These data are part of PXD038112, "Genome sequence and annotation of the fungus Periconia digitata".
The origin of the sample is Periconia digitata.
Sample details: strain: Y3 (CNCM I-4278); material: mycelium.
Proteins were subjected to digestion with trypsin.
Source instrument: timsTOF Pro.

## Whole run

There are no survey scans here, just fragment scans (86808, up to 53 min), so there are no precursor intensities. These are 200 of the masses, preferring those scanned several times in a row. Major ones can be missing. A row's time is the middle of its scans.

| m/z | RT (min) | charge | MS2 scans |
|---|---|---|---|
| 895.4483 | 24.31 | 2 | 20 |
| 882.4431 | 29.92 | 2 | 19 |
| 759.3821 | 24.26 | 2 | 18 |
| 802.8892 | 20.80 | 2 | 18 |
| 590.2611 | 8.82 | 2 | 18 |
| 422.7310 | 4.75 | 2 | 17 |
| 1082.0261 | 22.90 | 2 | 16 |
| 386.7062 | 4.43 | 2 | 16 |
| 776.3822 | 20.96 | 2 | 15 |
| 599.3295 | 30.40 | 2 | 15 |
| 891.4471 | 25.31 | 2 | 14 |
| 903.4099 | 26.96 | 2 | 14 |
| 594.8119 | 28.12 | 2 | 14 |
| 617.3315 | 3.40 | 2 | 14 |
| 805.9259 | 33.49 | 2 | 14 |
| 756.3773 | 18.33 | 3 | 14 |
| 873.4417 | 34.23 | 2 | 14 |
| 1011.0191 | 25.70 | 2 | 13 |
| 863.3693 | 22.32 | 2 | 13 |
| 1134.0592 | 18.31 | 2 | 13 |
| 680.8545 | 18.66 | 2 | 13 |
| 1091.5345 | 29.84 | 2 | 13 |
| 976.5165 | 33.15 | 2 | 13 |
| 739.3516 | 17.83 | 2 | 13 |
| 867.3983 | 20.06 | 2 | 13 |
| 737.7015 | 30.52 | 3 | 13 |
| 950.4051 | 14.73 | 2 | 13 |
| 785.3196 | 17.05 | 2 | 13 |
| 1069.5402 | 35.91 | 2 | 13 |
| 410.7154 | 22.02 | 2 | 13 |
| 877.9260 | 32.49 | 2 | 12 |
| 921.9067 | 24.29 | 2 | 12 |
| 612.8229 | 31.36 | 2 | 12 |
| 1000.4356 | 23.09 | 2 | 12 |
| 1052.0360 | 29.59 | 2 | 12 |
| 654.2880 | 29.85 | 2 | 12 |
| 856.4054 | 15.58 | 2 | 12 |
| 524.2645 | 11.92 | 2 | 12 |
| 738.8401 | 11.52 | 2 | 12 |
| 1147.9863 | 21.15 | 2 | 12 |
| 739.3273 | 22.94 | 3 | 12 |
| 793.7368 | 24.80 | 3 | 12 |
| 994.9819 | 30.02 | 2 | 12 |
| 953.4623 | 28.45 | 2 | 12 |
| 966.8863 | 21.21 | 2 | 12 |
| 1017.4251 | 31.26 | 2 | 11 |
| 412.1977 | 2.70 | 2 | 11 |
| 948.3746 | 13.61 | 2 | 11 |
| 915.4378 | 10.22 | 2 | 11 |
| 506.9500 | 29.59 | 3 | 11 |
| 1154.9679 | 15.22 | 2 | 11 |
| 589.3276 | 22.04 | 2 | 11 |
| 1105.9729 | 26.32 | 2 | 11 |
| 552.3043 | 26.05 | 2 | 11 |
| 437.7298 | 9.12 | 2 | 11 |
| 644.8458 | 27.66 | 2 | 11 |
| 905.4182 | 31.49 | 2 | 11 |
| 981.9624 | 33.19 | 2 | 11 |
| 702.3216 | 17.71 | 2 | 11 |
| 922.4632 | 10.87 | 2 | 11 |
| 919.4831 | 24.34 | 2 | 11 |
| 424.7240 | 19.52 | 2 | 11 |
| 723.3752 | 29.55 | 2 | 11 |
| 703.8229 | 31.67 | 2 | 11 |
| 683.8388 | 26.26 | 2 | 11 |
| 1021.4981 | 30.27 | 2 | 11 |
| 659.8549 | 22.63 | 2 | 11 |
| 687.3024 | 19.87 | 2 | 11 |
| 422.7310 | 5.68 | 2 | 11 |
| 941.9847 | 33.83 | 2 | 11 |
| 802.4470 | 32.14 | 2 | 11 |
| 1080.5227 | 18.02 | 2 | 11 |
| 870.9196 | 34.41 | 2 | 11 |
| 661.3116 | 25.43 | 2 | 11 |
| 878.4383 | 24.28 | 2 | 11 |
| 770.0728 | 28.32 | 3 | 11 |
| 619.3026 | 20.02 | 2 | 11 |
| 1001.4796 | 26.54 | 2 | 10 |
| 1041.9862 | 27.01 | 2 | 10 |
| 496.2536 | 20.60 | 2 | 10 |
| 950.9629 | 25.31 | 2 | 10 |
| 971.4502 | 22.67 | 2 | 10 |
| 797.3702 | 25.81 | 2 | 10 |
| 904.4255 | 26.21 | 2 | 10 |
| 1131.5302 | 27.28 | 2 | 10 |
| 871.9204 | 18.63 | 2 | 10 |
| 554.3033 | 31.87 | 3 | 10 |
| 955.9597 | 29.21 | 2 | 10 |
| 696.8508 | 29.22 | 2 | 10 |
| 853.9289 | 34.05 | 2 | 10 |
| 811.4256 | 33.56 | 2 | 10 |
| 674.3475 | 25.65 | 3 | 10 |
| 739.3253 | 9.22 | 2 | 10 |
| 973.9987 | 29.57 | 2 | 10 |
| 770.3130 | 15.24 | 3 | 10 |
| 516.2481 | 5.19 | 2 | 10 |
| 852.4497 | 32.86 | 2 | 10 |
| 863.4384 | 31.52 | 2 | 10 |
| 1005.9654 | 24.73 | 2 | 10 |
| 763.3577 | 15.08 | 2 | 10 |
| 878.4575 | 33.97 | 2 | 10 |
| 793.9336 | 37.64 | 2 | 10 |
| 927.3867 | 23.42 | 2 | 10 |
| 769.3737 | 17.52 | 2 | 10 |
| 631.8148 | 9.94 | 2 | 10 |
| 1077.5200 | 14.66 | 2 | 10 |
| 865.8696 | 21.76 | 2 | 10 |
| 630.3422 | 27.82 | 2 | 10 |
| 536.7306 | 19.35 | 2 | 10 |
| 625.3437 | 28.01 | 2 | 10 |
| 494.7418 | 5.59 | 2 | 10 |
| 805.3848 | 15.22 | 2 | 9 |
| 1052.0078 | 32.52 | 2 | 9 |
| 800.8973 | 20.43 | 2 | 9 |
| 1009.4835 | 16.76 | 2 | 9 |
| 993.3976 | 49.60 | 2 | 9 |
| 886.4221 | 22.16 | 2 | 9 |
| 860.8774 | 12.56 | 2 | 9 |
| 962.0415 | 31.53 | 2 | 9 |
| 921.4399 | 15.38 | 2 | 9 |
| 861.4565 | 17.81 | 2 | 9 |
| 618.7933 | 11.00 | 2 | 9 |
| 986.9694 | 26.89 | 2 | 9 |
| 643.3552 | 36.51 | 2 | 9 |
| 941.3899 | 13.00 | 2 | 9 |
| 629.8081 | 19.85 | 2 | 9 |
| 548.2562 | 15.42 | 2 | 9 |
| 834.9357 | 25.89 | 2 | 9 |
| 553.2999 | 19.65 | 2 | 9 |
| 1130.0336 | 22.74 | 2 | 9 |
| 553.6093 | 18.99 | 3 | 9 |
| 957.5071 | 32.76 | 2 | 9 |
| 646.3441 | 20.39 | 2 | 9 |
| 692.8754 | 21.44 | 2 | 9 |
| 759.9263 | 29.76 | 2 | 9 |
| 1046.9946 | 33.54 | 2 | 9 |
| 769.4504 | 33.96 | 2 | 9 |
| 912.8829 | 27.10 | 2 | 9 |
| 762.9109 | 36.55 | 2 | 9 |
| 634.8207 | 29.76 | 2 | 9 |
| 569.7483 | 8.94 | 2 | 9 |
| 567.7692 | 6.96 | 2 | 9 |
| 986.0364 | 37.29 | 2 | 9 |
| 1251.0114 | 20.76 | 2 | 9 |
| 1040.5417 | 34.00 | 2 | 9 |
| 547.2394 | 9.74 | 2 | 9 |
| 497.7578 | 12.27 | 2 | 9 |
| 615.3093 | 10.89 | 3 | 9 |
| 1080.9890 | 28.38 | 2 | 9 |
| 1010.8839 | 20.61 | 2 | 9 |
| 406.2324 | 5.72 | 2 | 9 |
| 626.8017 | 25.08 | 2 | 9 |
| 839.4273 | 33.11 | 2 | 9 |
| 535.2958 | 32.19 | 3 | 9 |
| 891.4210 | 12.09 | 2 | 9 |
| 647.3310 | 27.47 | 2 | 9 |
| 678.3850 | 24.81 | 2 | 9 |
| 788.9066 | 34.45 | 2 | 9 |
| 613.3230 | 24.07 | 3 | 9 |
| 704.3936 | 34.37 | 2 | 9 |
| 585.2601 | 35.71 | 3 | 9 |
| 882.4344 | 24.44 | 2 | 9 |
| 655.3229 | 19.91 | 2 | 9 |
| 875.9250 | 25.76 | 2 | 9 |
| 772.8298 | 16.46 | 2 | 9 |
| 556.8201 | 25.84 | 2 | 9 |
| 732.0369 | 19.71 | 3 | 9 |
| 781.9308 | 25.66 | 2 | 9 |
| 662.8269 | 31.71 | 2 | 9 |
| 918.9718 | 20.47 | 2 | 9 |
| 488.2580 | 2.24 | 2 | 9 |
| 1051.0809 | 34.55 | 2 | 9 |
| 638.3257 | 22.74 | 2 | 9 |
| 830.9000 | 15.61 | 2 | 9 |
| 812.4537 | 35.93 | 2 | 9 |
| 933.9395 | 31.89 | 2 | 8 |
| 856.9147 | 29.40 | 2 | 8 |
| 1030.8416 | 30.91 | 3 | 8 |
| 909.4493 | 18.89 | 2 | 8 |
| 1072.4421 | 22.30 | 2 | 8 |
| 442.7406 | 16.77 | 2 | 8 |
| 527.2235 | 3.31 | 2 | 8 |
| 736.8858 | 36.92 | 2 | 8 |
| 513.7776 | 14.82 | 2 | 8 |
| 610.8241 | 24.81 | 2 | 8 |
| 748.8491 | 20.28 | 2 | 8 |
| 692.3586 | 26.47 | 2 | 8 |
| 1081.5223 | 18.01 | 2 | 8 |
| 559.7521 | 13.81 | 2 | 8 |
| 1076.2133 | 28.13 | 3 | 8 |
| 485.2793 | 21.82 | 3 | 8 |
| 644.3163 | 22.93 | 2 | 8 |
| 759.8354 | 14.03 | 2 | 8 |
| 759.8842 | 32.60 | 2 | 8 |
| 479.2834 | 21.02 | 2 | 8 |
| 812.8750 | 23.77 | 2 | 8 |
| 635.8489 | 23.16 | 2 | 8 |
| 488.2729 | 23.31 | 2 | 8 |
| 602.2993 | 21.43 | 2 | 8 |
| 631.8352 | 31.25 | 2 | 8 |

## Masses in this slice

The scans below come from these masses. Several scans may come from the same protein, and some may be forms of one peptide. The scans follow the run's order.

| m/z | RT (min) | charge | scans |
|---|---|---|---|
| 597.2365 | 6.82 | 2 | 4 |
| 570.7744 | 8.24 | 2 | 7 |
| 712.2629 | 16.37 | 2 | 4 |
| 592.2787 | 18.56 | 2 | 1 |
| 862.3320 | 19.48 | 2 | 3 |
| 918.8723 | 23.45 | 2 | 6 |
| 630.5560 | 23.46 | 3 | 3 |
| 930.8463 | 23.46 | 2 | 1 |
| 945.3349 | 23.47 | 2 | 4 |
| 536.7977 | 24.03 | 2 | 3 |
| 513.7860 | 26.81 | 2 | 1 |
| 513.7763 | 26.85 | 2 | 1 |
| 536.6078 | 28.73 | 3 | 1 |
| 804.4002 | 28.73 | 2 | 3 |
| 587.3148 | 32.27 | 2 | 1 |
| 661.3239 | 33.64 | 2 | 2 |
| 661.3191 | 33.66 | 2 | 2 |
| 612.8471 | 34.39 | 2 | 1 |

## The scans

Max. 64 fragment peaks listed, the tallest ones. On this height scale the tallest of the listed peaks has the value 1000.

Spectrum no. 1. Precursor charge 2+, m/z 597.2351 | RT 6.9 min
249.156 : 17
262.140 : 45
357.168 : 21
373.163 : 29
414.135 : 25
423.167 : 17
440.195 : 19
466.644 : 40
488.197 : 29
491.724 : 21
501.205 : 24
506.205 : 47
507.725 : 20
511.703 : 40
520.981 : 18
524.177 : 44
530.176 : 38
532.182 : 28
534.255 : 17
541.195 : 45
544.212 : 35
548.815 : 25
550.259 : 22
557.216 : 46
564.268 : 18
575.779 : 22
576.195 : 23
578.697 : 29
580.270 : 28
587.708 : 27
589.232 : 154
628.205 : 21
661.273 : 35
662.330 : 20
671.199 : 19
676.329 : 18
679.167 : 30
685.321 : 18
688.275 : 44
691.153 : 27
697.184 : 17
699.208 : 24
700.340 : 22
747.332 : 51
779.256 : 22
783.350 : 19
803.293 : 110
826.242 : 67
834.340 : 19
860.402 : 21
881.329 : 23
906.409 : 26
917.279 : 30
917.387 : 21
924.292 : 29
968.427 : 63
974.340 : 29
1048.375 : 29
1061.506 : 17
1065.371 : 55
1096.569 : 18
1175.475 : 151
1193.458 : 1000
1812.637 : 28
Candidates, best first:
#1 IGVVEHDEDK plus an iron(III) ion in place of three protons (+52.911 Da), site not determined (confidence 40%)
Peaks accounted for:
ion	m/z
y2	262.14
y4	506.21
y7	924.29
b6	688.28
b7	803.29
b9^2	524.18
y4-H2O	488.20
y9-NH3^2	532.18
precursor	1193.46

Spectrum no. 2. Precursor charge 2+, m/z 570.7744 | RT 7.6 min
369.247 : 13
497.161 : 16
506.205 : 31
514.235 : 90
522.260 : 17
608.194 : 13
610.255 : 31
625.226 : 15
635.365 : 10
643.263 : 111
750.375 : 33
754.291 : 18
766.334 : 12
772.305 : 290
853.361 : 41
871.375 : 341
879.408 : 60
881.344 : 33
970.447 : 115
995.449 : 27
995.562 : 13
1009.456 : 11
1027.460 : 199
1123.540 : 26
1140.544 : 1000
Candidates, best first:
#1 IGVVEHDEDK (confidence 99%)
Peaks accounted for:
ion	m/z
y4	506.21
y5	643.26
y6	772.31
y7	871.38
y8	970.45
y9	1027.46
y9^2	514.24
b4	369.25
b7	750.38
b8	879.41
y6-H2O	754.29
y7-H2O	853.36
y9-H2O	1009.46
precursor	1140.54
internal-HDED	497.16

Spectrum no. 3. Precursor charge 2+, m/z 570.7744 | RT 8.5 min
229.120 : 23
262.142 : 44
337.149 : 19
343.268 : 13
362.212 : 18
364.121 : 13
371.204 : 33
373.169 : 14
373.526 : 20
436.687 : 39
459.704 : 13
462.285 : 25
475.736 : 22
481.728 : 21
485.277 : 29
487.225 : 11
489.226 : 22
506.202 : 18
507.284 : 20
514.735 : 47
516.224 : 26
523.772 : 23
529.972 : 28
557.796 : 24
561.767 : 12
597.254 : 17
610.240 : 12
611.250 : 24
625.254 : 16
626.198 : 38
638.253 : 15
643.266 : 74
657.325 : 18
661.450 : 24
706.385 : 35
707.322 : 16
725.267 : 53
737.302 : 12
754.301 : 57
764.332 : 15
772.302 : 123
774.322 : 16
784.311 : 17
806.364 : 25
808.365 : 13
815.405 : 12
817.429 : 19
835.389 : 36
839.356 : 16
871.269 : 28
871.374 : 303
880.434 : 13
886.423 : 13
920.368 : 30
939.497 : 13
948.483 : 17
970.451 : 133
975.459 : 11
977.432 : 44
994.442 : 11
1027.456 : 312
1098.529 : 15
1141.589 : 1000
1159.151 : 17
The same precursor as scan 2. Shared peaks include that scan's y4, y5, y6, y7, y8 and y9.
Candidates, best first:
#1 IGVVEHDEDK (confidence 99%)
Peaks accounted for:
ion	m/z
y2	262.14
y4	506.20
y5	643.27
y6	772.30
y7	871.37
y8	970.45
y9	1027.46
b9	994.44
y3-H2O	373.17
y5-H2O	625.25
y6-H2O	754.30
precursor-H2O^2	561.77

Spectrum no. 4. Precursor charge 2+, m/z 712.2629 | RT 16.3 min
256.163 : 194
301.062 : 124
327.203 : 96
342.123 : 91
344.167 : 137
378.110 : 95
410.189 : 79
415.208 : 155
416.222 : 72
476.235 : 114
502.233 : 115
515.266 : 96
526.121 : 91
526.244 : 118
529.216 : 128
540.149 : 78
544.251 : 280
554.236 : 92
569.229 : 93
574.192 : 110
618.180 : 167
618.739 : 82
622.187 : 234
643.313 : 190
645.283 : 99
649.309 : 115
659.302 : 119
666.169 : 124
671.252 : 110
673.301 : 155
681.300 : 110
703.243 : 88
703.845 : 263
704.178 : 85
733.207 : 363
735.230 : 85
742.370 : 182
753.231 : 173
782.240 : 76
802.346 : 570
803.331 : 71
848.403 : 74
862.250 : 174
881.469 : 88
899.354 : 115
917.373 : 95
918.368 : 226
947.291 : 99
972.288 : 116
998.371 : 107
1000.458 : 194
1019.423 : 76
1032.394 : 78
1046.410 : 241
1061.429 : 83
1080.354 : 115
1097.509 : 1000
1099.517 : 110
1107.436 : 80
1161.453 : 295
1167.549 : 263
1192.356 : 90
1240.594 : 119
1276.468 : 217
Candidates, best first:
#1 TLEAEEEDEDDE (confidence 99%)
Peaks accounted for:
ion	m/z
y3	378.11
y5	622.19
y9	1080.35
b5	544.25
b6	673.30
b7	802.35
b8	917.37
b9	1046.41
b10	1161.45
b11	1276.47
y6-H2O	733.21
y7-H2O	862.25
b5-H2O	526.24
b8-H2O	899.35

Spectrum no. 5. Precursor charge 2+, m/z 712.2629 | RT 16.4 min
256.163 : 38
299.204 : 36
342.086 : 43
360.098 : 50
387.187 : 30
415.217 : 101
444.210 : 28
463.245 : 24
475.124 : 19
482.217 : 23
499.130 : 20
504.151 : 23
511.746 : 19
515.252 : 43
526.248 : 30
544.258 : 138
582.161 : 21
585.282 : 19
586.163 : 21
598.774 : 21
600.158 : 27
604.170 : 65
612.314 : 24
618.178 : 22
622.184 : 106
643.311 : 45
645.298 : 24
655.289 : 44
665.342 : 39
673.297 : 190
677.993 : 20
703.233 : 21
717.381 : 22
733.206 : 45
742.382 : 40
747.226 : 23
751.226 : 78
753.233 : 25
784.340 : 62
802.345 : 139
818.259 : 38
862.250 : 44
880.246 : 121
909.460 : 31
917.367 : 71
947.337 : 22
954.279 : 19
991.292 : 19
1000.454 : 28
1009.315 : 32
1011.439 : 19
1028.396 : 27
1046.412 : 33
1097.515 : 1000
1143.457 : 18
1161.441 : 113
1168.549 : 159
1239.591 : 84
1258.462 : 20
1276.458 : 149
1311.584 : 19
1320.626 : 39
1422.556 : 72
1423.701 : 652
Same precursor as scan 4 and at about the same time. Shared peaks include that scan's b5, b6, b7, b8, b9, b10, b11 and y5.
Candidates, best first:
#1 TLEAEEEDEDDE (confidence 99%)
Peaks accounted for:
ion	m/z
y5	622.18
y6	751.23
y8	1009.32
b4	415.22
b5	544.26
b6	673.30
b7	802.35
b8	917.37
b9	1046.41
b10	1161.44
b11	1276.46
y3-H2O	360.10
y5-H2O	604.17
y6-H2O	733.21
y7-H2O	862.25
y8-H2O	991.29
b5-H2O	526.25
b6-H2O	655.29
b7-H2O	784.34
b9-H2O	1028.40
b11-H2O	1258.46

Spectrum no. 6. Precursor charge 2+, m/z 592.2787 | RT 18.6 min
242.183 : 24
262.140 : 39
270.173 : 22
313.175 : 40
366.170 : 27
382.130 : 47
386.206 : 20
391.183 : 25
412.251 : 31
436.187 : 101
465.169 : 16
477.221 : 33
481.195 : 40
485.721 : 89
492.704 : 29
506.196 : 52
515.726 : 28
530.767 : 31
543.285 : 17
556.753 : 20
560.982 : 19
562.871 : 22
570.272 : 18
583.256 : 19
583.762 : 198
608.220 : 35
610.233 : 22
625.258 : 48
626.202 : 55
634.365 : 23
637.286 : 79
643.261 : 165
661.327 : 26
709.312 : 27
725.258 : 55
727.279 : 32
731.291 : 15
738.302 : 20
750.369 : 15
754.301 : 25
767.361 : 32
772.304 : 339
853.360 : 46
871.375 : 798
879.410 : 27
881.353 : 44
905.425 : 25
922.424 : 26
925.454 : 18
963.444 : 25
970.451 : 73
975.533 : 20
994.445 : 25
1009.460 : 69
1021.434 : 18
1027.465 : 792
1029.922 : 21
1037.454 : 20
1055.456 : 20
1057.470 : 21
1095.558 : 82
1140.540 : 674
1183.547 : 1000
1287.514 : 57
Against scan 2, the neutral mass is about 43.01 Da heavier. Shared peaks include that scan's y5, y6, y7, y8 and y9. Moved by the same mass: scan 2's b4 to 412.25, b8 to 922.42.
Candidates, best first:
#1 (carb)-IGVVEHDEDK (confidence 85%)
Peaks accounted for:
ion	m/z
y2	262.14
y3	391.18
y5	643.26
y6	772.30
y7	871.38
y7^2	436.19
y8	970.45
y8^2	485.72
y9	1027.47
b4	412.25
b8	922.42
b9	1037.45
y5-H2O	625.26
y6-H2O	754.30
y7-H2O	853.36
y8-NH3^2	477.22
y9-H2O	1009.46
precursor-NH3^2	583.76
precursor	1183.55

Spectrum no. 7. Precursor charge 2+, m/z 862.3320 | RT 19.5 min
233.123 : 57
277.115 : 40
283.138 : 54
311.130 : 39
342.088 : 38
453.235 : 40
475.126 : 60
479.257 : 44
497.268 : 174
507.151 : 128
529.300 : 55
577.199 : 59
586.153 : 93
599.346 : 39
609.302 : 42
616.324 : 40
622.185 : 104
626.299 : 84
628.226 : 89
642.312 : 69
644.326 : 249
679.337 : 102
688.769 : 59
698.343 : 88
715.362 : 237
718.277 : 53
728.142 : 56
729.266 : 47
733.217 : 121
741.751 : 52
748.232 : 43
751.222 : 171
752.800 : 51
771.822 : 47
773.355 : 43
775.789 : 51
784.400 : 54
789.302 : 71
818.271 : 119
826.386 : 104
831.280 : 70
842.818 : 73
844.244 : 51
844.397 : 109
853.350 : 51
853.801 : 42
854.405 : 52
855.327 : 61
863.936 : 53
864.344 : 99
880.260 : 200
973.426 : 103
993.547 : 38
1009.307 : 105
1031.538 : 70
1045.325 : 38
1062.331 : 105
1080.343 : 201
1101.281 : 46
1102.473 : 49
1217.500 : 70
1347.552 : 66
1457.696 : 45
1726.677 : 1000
Compared with scan 4, this peptide measures about 300.14 Da heavier. Recurring here: scan 4's y5 and y9. Shifted by that mass: scan 4's b5 to 844.40 (b8 here), b6 to 973.43 (b9 here), b7 to 1102.47 (b10 here), b8 to 1217.50 (b11 here).
Candidates, best first:
#1 AQTTLEAEEEDEDDE (confidence 90%)
Peaks accounted for:
ion	m/z
y4	507.15
y5	622.19
y6	751.22
y7	880.26
y8	1009.31
y9	1080.34
b6	644.33
b7	715.36
b8	844.40
b9	973.43
b10	1102.47
b11	1217.50
y6-H2O	733.22
y9-H2O	1062.33
b3-H2O	283.14
b5-H2O	497.27
b6-H2O	626.30
b7-NH3	698.34
b8-H2O	826.39
a6	616.32
internal-DEDD	475.13

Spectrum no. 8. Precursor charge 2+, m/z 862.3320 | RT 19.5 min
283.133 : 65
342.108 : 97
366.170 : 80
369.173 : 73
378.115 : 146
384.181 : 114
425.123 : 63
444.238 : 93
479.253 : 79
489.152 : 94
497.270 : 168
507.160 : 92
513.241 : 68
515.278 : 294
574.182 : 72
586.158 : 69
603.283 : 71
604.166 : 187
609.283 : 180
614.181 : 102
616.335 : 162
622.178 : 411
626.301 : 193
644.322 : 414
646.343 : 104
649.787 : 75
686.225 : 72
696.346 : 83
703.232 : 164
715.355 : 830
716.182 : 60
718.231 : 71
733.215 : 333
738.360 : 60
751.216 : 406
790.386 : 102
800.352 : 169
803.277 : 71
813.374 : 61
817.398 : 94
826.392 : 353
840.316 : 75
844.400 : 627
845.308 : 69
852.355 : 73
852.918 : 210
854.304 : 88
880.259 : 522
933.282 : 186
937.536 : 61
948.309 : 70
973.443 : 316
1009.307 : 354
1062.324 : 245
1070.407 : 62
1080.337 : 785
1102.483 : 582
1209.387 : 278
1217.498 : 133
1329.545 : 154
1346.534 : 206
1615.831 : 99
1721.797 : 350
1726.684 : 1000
Same precursor as scan 7 and at about the same time. The peaks in common include scan 7's b10, b11, y4, y5, y6, y7, y8 and y9.
Candidates, best first:
#1 AQTTLEAEEEDEDDE (confidence 99%)
Peaks accounted for:
ion	m/z
y3	378.12
y4	507.16
y5	622.18
y6	751.22
y7	880.26
y8	1009.31
y9	1080.34
y10	1209.39
b5	515.28
b6	644.32
b7	715.36
b8	844.40
b9	973.44
b10	1102.48
b11	1217.50
b12	1346.53
y4-H2O	489.15
y5-H2O	604.17
y6-H2O	733.22
y9-H2O	1062.32
b3-H2O	283.13
b4-H2O	384.18
b5-H2O	497.27
b6-H2O	626.30
b8-H2O	826.39
b12-NH3	1329.55

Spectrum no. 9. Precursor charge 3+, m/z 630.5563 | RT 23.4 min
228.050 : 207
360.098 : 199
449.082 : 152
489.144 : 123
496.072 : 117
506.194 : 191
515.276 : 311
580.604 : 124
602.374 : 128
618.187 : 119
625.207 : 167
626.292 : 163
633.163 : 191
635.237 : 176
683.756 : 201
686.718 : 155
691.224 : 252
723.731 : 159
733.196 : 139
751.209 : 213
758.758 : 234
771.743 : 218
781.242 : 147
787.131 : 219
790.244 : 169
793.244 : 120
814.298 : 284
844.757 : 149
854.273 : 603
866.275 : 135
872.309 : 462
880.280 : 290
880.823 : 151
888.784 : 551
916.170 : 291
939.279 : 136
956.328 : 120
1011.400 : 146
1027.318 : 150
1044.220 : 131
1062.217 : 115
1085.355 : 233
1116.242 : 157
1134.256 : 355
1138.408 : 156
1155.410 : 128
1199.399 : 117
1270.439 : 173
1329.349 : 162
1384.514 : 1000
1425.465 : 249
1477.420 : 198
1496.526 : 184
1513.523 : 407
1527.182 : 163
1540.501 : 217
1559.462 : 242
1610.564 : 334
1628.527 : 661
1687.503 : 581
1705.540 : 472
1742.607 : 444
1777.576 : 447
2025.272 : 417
Candidates, best first:
#1 IAQTTLEAEEEDEDDE and an iron(III) ion in place of three protons (+52.911 Da), position not fixed by the fragments (confidence 40%)
Peaks accounted for:
ion	m/z
y7	880.28
y8	1062.22
y14	1705.54
b5	515.28
b15	1742.61
y3-H2O	360.10
y4-H2O	489.14
y8-H2O	1044.22
y13-H2O	1559.46
y14-H2O	1687.50
b14-NH3	1610.56

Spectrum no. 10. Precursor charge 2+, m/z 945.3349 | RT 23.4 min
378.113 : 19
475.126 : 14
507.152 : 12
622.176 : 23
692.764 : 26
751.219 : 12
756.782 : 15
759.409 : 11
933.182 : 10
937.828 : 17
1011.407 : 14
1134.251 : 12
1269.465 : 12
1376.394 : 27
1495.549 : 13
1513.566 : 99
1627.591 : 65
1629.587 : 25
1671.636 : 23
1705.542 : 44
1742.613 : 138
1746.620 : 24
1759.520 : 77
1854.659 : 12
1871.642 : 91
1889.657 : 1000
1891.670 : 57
Candidates, best first:
#1 IAQTTLEAEEEDEDDE + an iron(III) ion in place of three protons (+52.911 Da) (site open) (confidence 40%)
Peaks accounted for:
ion	m/z
y3	378.11
y4	507.15
y5	622.18
y6	751.22
y14	1705.54
b14	1627.59
b15	1742.61
y15-NH3	1759.52
b13-NH3	1495.55
precursor	1889.66
internal-DEDD	475.13

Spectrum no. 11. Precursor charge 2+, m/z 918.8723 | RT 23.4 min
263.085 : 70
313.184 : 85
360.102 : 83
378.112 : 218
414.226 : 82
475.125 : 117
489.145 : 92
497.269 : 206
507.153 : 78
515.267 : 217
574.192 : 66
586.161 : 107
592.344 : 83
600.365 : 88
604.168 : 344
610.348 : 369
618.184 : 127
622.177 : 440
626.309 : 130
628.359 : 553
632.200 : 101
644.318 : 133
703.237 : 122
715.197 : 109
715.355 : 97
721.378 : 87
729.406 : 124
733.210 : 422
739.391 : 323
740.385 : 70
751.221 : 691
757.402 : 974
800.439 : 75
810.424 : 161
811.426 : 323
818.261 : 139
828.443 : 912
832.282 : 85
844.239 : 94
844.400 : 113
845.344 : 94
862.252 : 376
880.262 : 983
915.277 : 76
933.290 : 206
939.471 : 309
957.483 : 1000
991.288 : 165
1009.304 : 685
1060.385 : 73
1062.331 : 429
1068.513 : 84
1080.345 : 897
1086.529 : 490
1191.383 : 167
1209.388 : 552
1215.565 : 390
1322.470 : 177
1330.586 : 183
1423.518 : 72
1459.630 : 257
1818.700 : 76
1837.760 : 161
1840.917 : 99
Compared with scan 7, the neutral mass is about 113.08 Da heavier. The peaks in common include that scan's y4, y5, y6, y7, y8 and y9. Moved by the same mass: that scan's b6 to 757.40 (b7 here), b7 to 828.44 (b8 here), b8 to 957.48 (b9 here), b9 to 1086.53 (b10 here), b10 to 1215.57 (b11 here).
Candidates, best first:
#1 IAQTTLEAEEEDEDDE (confidence 99%)
Peaks accounted for:
ion	m/z
y2	263.09
y3	378.11
y4	507.15
y5	622.18
y6	751.22
y7	880.26
y8	1009.30
y9	1080.35
y10	1209.39
y11	1322.47
y12	1423.52
b3	313.18
b4	414.23
b6	628.36
b7	757.40
b8	828.44
b9	957.48
b10	1086.53
b11	1215.57
b12	1330.59
b13	1459.63
y3-H2O	360.10
y4-H2O	489.15
y5-H2O	604.17
y6-H2O	733.21
y7-H2O	862.25
y8-H2O	991.29
y9-H2O	1062.33
y10-H2O	1191.38
b5-H2O	497.27
b6-H2O	610.35
b7-H2O	739.39
b7-NH3	740.39
b8-H2O	810.42
b9-H2O	939.47
b10-H2O	1068.51
a6	600.37
a7	729.41
internal-DEDD	475.13

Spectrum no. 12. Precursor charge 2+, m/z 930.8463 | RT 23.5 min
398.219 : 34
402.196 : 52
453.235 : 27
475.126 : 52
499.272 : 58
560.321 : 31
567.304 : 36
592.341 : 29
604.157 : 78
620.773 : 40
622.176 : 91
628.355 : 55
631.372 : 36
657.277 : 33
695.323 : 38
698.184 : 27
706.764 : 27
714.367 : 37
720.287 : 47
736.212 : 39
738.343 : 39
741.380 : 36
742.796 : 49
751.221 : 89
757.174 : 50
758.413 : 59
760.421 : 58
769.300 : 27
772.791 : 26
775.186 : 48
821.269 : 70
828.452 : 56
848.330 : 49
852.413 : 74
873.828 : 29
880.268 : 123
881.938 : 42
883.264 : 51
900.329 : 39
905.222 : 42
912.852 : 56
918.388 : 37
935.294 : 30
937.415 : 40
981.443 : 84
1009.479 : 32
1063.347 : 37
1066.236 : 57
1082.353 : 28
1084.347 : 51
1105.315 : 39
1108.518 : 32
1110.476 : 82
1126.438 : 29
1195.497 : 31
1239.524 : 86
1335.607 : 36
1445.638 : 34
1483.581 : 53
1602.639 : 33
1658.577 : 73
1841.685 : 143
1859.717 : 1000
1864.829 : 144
Candidates, best first:
#1 IAQTTLEAEEEDEDDE, carrying an aluminium ion in place of three protons (+23.958 Da) at an undetermined site (confidence 40%)
Peaks accounted for:
ion	m/z
y5	622.18
y6	751.22
y7	880.27
b6	628.36
b8	852.41
b9	981.44
b10	1110.48
b11	1239.52
b13	1483.58
y5-H2O	604.16
y14-H2O	1658.58

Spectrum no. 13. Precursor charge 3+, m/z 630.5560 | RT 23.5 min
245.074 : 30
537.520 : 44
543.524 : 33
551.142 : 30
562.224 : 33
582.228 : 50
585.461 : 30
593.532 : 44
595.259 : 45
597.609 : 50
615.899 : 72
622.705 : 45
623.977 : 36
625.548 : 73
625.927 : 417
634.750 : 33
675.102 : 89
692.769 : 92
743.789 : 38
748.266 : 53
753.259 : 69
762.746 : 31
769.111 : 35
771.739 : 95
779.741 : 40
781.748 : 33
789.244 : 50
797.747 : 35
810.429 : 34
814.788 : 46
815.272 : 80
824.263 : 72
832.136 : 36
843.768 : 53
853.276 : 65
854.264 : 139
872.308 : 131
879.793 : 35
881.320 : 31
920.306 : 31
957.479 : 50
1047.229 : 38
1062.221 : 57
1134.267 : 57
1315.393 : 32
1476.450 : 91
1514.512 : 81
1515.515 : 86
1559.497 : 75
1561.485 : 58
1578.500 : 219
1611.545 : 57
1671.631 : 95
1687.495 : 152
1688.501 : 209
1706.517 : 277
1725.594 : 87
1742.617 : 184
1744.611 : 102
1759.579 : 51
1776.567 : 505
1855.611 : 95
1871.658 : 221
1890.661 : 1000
Candidates, best first:
#1 IAQTTLEAEEEDEDDE with an iron(III) ion in place of three protons (+52.911 Da) (unlocalised) (confidence 35%)
Peaks accounted for:
ion	m/z
y8	1062.22
y12	1476.45
y15	1776.57
b9	957.48
b15	1742.62
y2-H2O	245.07
y13-H2O	1559.50
y14-NH3	1688.50
y15-NH3	1759.58
b8-H2O	810.43
b15-NH3	1725.59

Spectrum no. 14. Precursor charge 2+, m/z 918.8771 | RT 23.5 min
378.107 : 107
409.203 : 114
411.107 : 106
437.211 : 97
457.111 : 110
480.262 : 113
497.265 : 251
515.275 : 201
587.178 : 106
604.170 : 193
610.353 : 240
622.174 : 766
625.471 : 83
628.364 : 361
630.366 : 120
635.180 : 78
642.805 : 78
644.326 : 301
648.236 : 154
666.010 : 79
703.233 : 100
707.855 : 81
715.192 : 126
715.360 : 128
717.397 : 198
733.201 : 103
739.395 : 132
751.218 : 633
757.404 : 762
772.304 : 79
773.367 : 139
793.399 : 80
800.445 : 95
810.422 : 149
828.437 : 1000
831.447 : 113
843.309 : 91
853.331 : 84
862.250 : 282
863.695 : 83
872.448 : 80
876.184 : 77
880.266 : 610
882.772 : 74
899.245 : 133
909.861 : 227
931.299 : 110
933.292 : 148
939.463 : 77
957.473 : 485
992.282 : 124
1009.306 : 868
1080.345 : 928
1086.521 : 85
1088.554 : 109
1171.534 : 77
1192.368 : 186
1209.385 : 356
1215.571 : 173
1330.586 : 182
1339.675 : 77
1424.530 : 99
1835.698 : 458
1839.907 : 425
Same precursor as scan 11 and at about the same time. Recurring here: that scan's b12, y3, y5, y6, y7, y8, y9 and y10.
Candidates, best first:
#1 IAQTTLEAEEEDEDDE (confidence 99%)
Peaks accounted for:
ion	m/z
y3	378.11
y5	622.17
y6	751.22
y7	880.27
y8	1009.31
y9	1080.35
y10	1209.39
b5	515.28
b6	628.36
b7	757.40
b8	828.44
b9	957.47
b10	1086.52
b11	1215.57
b12	1330.59
y5-H2O	604.17
y6-H2O	733.20
y7-H2O	862.25
b5-H2O	497.27
b6-H2O	610.35
b7-H2O	739.40
b8-H2O	810.42
b9-H2O	939.46
a8	800.45
precursor-H2O^2	909.86

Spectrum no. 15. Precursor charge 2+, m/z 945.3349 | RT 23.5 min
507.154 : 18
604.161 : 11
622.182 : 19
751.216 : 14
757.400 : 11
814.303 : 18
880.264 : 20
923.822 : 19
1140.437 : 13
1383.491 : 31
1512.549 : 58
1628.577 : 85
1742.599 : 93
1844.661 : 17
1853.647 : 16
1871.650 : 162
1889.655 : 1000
Candidates, best first:
#1 IAQTTLEAEEEDEDDE with an iron(III) ion in place of three protons (+52.911 Da); the site is not settled (confidence 40%)
Peaks accounted for:
ion	m/z
y4	507.15
y5	622.18
y6	751.22
y7	880.26
b7	757.40
b12	1383.49
b13	1512.55
b15	1742.60
y5-H2O	604.16
precursor	1889.66

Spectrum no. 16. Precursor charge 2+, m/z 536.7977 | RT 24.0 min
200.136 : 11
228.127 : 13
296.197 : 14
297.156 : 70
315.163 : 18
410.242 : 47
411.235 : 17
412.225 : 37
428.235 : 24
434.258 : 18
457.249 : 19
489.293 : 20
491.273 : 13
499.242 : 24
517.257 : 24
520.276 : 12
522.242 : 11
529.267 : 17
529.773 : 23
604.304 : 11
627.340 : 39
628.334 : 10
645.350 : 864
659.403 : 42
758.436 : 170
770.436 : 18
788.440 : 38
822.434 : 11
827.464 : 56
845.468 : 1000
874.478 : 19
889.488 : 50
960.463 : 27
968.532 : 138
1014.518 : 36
Candidates, best first:
#1 NISLPGGISSK (confidence 99%)
Peaks accounted for:
ion	m/z
y4	434.26
y5	491.27
y7	645.35
y8	758.44
y9	845.47
b3	315.16
y7-H2O	627.34
y7-NH3	628.33
y9-H2O	827.46
b3-H2O	297.16
b4-H2O	410.24
b9-NH3	822.43
a2	200.14

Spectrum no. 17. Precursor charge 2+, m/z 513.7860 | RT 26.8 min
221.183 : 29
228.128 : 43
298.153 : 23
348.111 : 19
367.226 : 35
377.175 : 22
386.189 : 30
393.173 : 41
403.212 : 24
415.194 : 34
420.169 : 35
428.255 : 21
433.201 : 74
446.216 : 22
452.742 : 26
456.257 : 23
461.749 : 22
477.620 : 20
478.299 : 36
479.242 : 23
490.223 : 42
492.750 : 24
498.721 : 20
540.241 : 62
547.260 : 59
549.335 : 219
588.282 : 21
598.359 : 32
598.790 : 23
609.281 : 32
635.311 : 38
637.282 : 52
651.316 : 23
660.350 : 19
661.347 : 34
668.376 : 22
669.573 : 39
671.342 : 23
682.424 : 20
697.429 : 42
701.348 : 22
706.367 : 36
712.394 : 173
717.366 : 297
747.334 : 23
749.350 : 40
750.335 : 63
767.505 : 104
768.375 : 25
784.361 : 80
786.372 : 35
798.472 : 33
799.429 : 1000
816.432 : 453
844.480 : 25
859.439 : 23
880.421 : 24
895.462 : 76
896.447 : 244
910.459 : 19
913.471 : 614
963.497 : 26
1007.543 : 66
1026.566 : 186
Candidates, best first:
#1 INSYAAFLK (confidence 99%)
Peaks accounted for:
ion	m/z
y4	478.30
y5	549.34
y6	712.39
y7	799.43
y8	913.47
y8-H2O	895.46
y8-NH3	896.45
b7-H2O	749.35
b7-NH3	750.34
internal-SYAA	393.17

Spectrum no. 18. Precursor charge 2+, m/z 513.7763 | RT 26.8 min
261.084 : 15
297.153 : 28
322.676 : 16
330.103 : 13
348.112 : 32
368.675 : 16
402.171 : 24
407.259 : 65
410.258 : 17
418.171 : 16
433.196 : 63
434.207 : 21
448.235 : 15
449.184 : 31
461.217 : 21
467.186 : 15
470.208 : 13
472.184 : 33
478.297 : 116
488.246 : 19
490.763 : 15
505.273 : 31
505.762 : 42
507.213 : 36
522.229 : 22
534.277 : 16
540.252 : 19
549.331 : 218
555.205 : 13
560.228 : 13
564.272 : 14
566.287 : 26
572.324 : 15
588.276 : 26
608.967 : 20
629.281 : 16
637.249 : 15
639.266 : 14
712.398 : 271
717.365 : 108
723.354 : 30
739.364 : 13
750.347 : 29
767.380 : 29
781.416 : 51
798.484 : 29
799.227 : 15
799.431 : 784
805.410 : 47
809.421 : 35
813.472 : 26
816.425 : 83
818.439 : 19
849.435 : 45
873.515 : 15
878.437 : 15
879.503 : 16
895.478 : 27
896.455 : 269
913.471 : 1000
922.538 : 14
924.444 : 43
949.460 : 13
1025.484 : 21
Same precursor as scan 17 and at about the same time. The peaks in common include scan 17's y4, y5, y6, y7 and y8.
Candidates, best first:
#1 INSYAAFLK (confidence 99%)
Peaks accounted for:
ion	m/z
y3	407.26
y4	478.30
y5	549.33
y6	712.40
y7	799.43
y8	913.47
b7	767.38
y7-H2O	781.42
y8-H2O	895.48
y8-NH3	896.46
y8-H2O^2	448.24
b3-H2O	297.15
b7-NH3	750.35
precursor-NH3^2	505.27

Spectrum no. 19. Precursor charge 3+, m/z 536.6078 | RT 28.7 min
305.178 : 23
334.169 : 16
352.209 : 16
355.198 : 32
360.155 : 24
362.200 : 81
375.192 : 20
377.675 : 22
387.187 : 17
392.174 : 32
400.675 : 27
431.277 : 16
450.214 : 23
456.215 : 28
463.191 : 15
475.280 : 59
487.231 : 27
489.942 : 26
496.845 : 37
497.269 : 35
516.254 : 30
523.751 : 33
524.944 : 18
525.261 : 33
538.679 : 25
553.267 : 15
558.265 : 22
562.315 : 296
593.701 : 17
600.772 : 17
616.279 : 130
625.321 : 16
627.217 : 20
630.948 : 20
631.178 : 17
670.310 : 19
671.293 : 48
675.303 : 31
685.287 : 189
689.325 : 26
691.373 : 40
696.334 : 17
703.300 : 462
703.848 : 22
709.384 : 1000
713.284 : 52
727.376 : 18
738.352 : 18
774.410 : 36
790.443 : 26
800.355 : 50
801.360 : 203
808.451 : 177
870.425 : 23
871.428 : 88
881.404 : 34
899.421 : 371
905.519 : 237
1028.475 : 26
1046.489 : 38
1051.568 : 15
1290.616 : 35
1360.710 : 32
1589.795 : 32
Candidates, best first:
#1 GDKWESPVFSIGSAK (confidence 99%)
Peaks accounted for:
ion	m/z
y3	305.18
y4	362.20
y5	475.28
y6	562.32
y7	709.38
y7^2	355.20
y8	808.45
y9	905.52
b4	487.23
b5	616.28
b6	703.30
b7	800.36
b7^2	400.68
b8	899.42
b8^2	450.21
b9	1046.49
b9^2	523.75
y7-H2O	691.37
y8-H2O	790.44
y12-NH3	1290.62
b6-H2O	685.29
b7-NH3^2	392.17
b8-H2O	881.40
b9-H2O	1028.48
b10-H2O^2	558.27
a6	675.30
a8	871.43

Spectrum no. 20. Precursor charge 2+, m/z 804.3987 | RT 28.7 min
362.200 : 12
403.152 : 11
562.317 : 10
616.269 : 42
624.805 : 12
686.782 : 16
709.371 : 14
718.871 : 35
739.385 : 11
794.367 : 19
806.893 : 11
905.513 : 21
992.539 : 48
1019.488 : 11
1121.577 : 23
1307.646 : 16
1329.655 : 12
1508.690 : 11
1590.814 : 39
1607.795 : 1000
Same neutral mass as scan 19, in a different charge state and at about the same time. Shared peaks include scan 19's b5, y4, y6 and y9.
Candidates, best first:
#1 GDKWESPVFSIGSAK (confidence 90%)
Peaks accounted for:
ion	m/z
y4	362.20
y6	562.32
y9	905.51
y10	992.54
y11	1121.58
y12	1307.65
b5	616.27
y13-H2O^2	709.37
precursor	1607.80

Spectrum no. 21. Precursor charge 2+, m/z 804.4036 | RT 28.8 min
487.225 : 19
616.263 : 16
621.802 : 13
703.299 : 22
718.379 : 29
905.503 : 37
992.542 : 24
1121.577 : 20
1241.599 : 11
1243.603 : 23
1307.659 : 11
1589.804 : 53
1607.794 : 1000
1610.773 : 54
Same neutral mass as scan 19, in a different charge state and at about the same time. Recurring here: that scan's b4, b6 and y9.
Candidates, best first:
#1 GDKWESPVFSIGSAK (confidence 90%)
Peaks accounted for:
ion	m/z
y9	905.50
y10	992.54
y11	1121.58
y12	1307.66
y13^2	718.38
b4	487.23
b5	616.26
b6	703.30
precursor	1607.79

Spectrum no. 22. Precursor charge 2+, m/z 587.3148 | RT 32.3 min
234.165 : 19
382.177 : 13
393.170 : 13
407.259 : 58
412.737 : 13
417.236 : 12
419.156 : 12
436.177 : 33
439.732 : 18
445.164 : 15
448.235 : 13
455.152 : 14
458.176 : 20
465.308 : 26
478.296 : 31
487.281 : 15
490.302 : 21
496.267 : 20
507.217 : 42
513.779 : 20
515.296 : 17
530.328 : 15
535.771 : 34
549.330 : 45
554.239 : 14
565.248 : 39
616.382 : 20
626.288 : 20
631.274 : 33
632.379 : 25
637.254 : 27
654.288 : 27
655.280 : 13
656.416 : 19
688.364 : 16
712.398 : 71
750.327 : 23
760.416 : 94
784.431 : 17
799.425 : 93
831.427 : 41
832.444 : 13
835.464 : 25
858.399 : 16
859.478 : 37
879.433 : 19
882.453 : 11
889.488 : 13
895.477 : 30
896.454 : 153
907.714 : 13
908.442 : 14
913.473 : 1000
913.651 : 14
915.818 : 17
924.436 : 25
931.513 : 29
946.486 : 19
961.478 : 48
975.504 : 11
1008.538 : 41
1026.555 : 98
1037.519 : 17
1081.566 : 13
Relative to scan 17, the neutral mass is about 147.06 Da heavier. Recurring here: that scan's y4, y5, y6, y7 and y8.
Candidates, best first:
#1 FINSYAAFLK (confidence 99%)
Peaks accounted for:
ion	m/z
y3	407.26
y4	478.30
y5	549.33
y6	712.40
y7	799.43
y8	913.47
y9	1026.56
y9^2	513.78
y8-H2O	895.48
y8-NH3	896.45
y8-H2O^2	448.24
y9-H2O	1008.54
b7-NH3	750.33
internal-SYAA	393.17
internal-NSYA	436.18

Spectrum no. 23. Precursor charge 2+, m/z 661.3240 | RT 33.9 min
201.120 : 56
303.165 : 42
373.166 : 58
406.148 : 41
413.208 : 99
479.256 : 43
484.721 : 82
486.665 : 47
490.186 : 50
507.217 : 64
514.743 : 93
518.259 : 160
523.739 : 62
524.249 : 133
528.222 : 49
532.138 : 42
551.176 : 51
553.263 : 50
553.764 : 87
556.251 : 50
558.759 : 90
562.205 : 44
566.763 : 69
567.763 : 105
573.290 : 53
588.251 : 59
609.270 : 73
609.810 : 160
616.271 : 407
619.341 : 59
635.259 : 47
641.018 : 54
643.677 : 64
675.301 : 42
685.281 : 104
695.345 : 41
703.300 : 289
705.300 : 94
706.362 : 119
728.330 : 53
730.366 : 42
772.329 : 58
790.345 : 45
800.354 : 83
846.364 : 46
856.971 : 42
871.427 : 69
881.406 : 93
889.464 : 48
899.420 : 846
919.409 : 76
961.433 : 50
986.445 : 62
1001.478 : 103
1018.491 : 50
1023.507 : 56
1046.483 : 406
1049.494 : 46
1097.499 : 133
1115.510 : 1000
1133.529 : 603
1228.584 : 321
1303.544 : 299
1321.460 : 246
Relative to scan 21, this peptide measures about 286.16 Da lighter. Shared peaks include that scan's b5 and b6. Moved by the same mass: scan 21's y9 to 619.34 (y6 here).
Candidates, best first:
#1 GDKWESPVFSIG (confidence 99%)
Peaks accounted for:
ion	m/z
y6	619.34
y7	706.36
b5	616.27
b6	703.30
b7	800.35
b8	899.42
b9	1046.48
b9^2	523.74
b10	1133.53
b6-H2O	685.28
b8-H2O	881.41
b9-H2O^2	514.74
b10-H2O	1115.51
b11-H2O	1228.58
a6	675.30
a8	871.43
a9	1018.49
internal-SI	201.12

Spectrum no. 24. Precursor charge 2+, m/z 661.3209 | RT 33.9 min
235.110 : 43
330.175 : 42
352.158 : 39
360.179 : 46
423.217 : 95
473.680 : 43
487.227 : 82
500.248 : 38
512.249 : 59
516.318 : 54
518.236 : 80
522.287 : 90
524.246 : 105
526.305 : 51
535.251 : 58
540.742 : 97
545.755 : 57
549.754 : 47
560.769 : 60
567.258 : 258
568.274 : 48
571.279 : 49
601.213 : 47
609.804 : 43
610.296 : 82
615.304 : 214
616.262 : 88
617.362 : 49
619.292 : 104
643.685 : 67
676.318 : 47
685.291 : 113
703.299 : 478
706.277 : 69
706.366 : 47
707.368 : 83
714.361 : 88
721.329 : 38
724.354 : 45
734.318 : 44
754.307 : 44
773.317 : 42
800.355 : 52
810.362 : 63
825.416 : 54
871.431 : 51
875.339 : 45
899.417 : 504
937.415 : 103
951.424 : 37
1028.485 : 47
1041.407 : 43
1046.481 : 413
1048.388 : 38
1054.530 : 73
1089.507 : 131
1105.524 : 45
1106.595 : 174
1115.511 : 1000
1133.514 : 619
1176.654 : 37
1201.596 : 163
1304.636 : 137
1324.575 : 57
The same precursor as scan 23 and at about the same time. Recurring here: scan 23's b5, b6, b7, b8, b9, b10 and y7.
Candidates, best first:
#1 GDKWESPVFSIG (confidence 99%)
Peaks accounted for:
ion	m/z
y4	423.22
y5	522.29
y7	706.37
b4	487.23
b5	616.26
b6	703.30
b6^2	352.16
b7	800.36
b8	899.42
b9	1046.48
b10	1133.51
b10^2	567.26
b6-H2O	685.29
b9-H2O	1028.49
b10-H2O	1115.51
b11-NH3^2	615.30
a10	1105.52

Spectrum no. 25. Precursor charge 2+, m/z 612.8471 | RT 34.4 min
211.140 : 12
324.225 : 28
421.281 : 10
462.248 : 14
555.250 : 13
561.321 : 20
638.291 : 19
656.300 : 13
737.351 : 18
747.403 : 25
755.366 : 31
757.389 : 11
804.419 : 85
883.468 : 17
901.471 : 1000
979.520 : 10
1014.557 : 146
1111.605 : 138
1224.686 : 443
Candidates, best first:
#1 LPIPGWVDTVK (confidence 99%)
Peaks accounted for:
ion	m/z
y4	462.25
y5	561.32
y6	747.40
y7	804.42
y8	901.47
y9	1014.56
y10	1111.61
b2	211.14
b3	324.23
b4	421.28
b9	979.52
y8-H2O	883.47
precursor	1224.69
internal-PGWVD	555.25
internal-PGWVDT	656.30

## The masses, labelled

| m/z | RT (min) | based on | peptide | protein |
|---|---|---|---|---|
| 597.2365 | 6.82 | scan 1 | IGVVEHDEDK and an iron(III) ion in place of three protons (+52.911 Da), position not fixed by the fragments (only a guess) | 40S ribosomal protein S19 (A0A9W4UKX2), if the peptide is right |
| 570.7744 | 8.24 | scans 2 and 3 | IGVVEHDEDK | 40S ribosomal protein S19 (A0A9W4UKX2) |
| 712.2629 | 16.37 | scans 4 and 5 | TLEAEEEDEDDE | 40S ribosomal protein S19 (A0A9W4UKX2) |
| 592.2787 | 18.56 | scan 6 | (carb)-IGVVEHDEDK | 40S ribosomal protein S19 (A0A9W4UKX2) |
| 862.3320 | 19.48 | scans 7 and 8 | AQTTLEAEEEDEDDE | 40S ribosomal protein S19 (A0A9W4UKX2) |
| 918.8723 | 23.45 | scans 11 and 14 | IAQTTLEAEEEDEDDE | 40S ribosomal protein S19 (A0A9W4UKX2) |
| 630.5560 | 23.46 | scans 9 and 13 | IAQTTLEAEEEDEDDE plus an iron(III) ion in place of three protons (+52.911 Da), site not determined (only a guess) | 40S ribosomal protein S19 (A0A9W4UKX2), if the peptide is right |
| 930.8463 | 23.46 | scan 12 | IAQTTLEAEEEDEDDE with an aluminium ion in place of three protons (+23.958 Da) (unlocalised) (only a guess) | 40S ribosomal protein S19 (A0A9W4UKX2), if the peptide is right |
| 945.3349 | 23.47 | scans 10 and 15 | IAQTTLEAEEEDEDDE, carrying an iron(III) ion in place of three protons (+52.911 Da) at an undetermined site (only a guess) | 40S ribosomal protein S19 (A0A9W4UKX2), if the peptide is right |
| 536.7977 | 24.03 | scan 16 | NISLPGGISSK | Uncharacterized protein (A0A9W4USZ3) |
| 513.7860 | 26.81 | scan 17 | INSYAAFLK | 40S ribosomal protein S19 (A0A9W4UKX2) |
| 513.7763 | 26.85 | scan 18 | INSYAAFLK | 40S ribosomal protein S19 (A0A9W4UKX2) |
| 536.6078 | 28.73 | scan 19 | GDKWESPVFSIGSAK | Uncharacterized protein (A0A9W4USZ3) |
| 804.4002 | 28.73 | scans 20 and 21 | GDKWESPVFSIGSAK | Uncharacterized protein (A0A9W4USZ3) |
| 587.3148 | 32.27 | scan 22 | FINSYAAFLK | 40S ribosomal protein S19 (A0A9W4UKX2) |
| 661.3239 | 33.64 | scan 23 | GDKWESPVFSIG | Uncharacterized protein (A0A9W4USZ3) |
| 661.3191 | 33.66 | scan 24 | GDKWESPVFSIG | Uncharacterized protein (A0A9W4USZ3) |
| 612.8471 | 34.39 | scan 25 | LPIPGWVDTVK | 40S ribosomal protein S19 (A0A9W4UKX2) |

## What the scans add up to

- Scans 2, 3, 4, 5, 6, 7, 8, 11, 14, 17, 18, 22 and 25: 7 peptides of 40S ribosomal protein S19 (PDIGIT_LOCUS10971, A0A9W4UKX2). These scans cover residues 14-23, 28-38, 110-119 and 135-150 of its 150 residues. Scans 1, 9, 10, 12, 13 and 15 may belong here too.
- Scans 16, 19, 20, 21, 23 and 24: 3 peptides of Uncharacterized protein (PDIGIT_LOCUS14105, A0A9W4USZ3). These scans cover residues 758-768 and 779-793 of its 900 residues.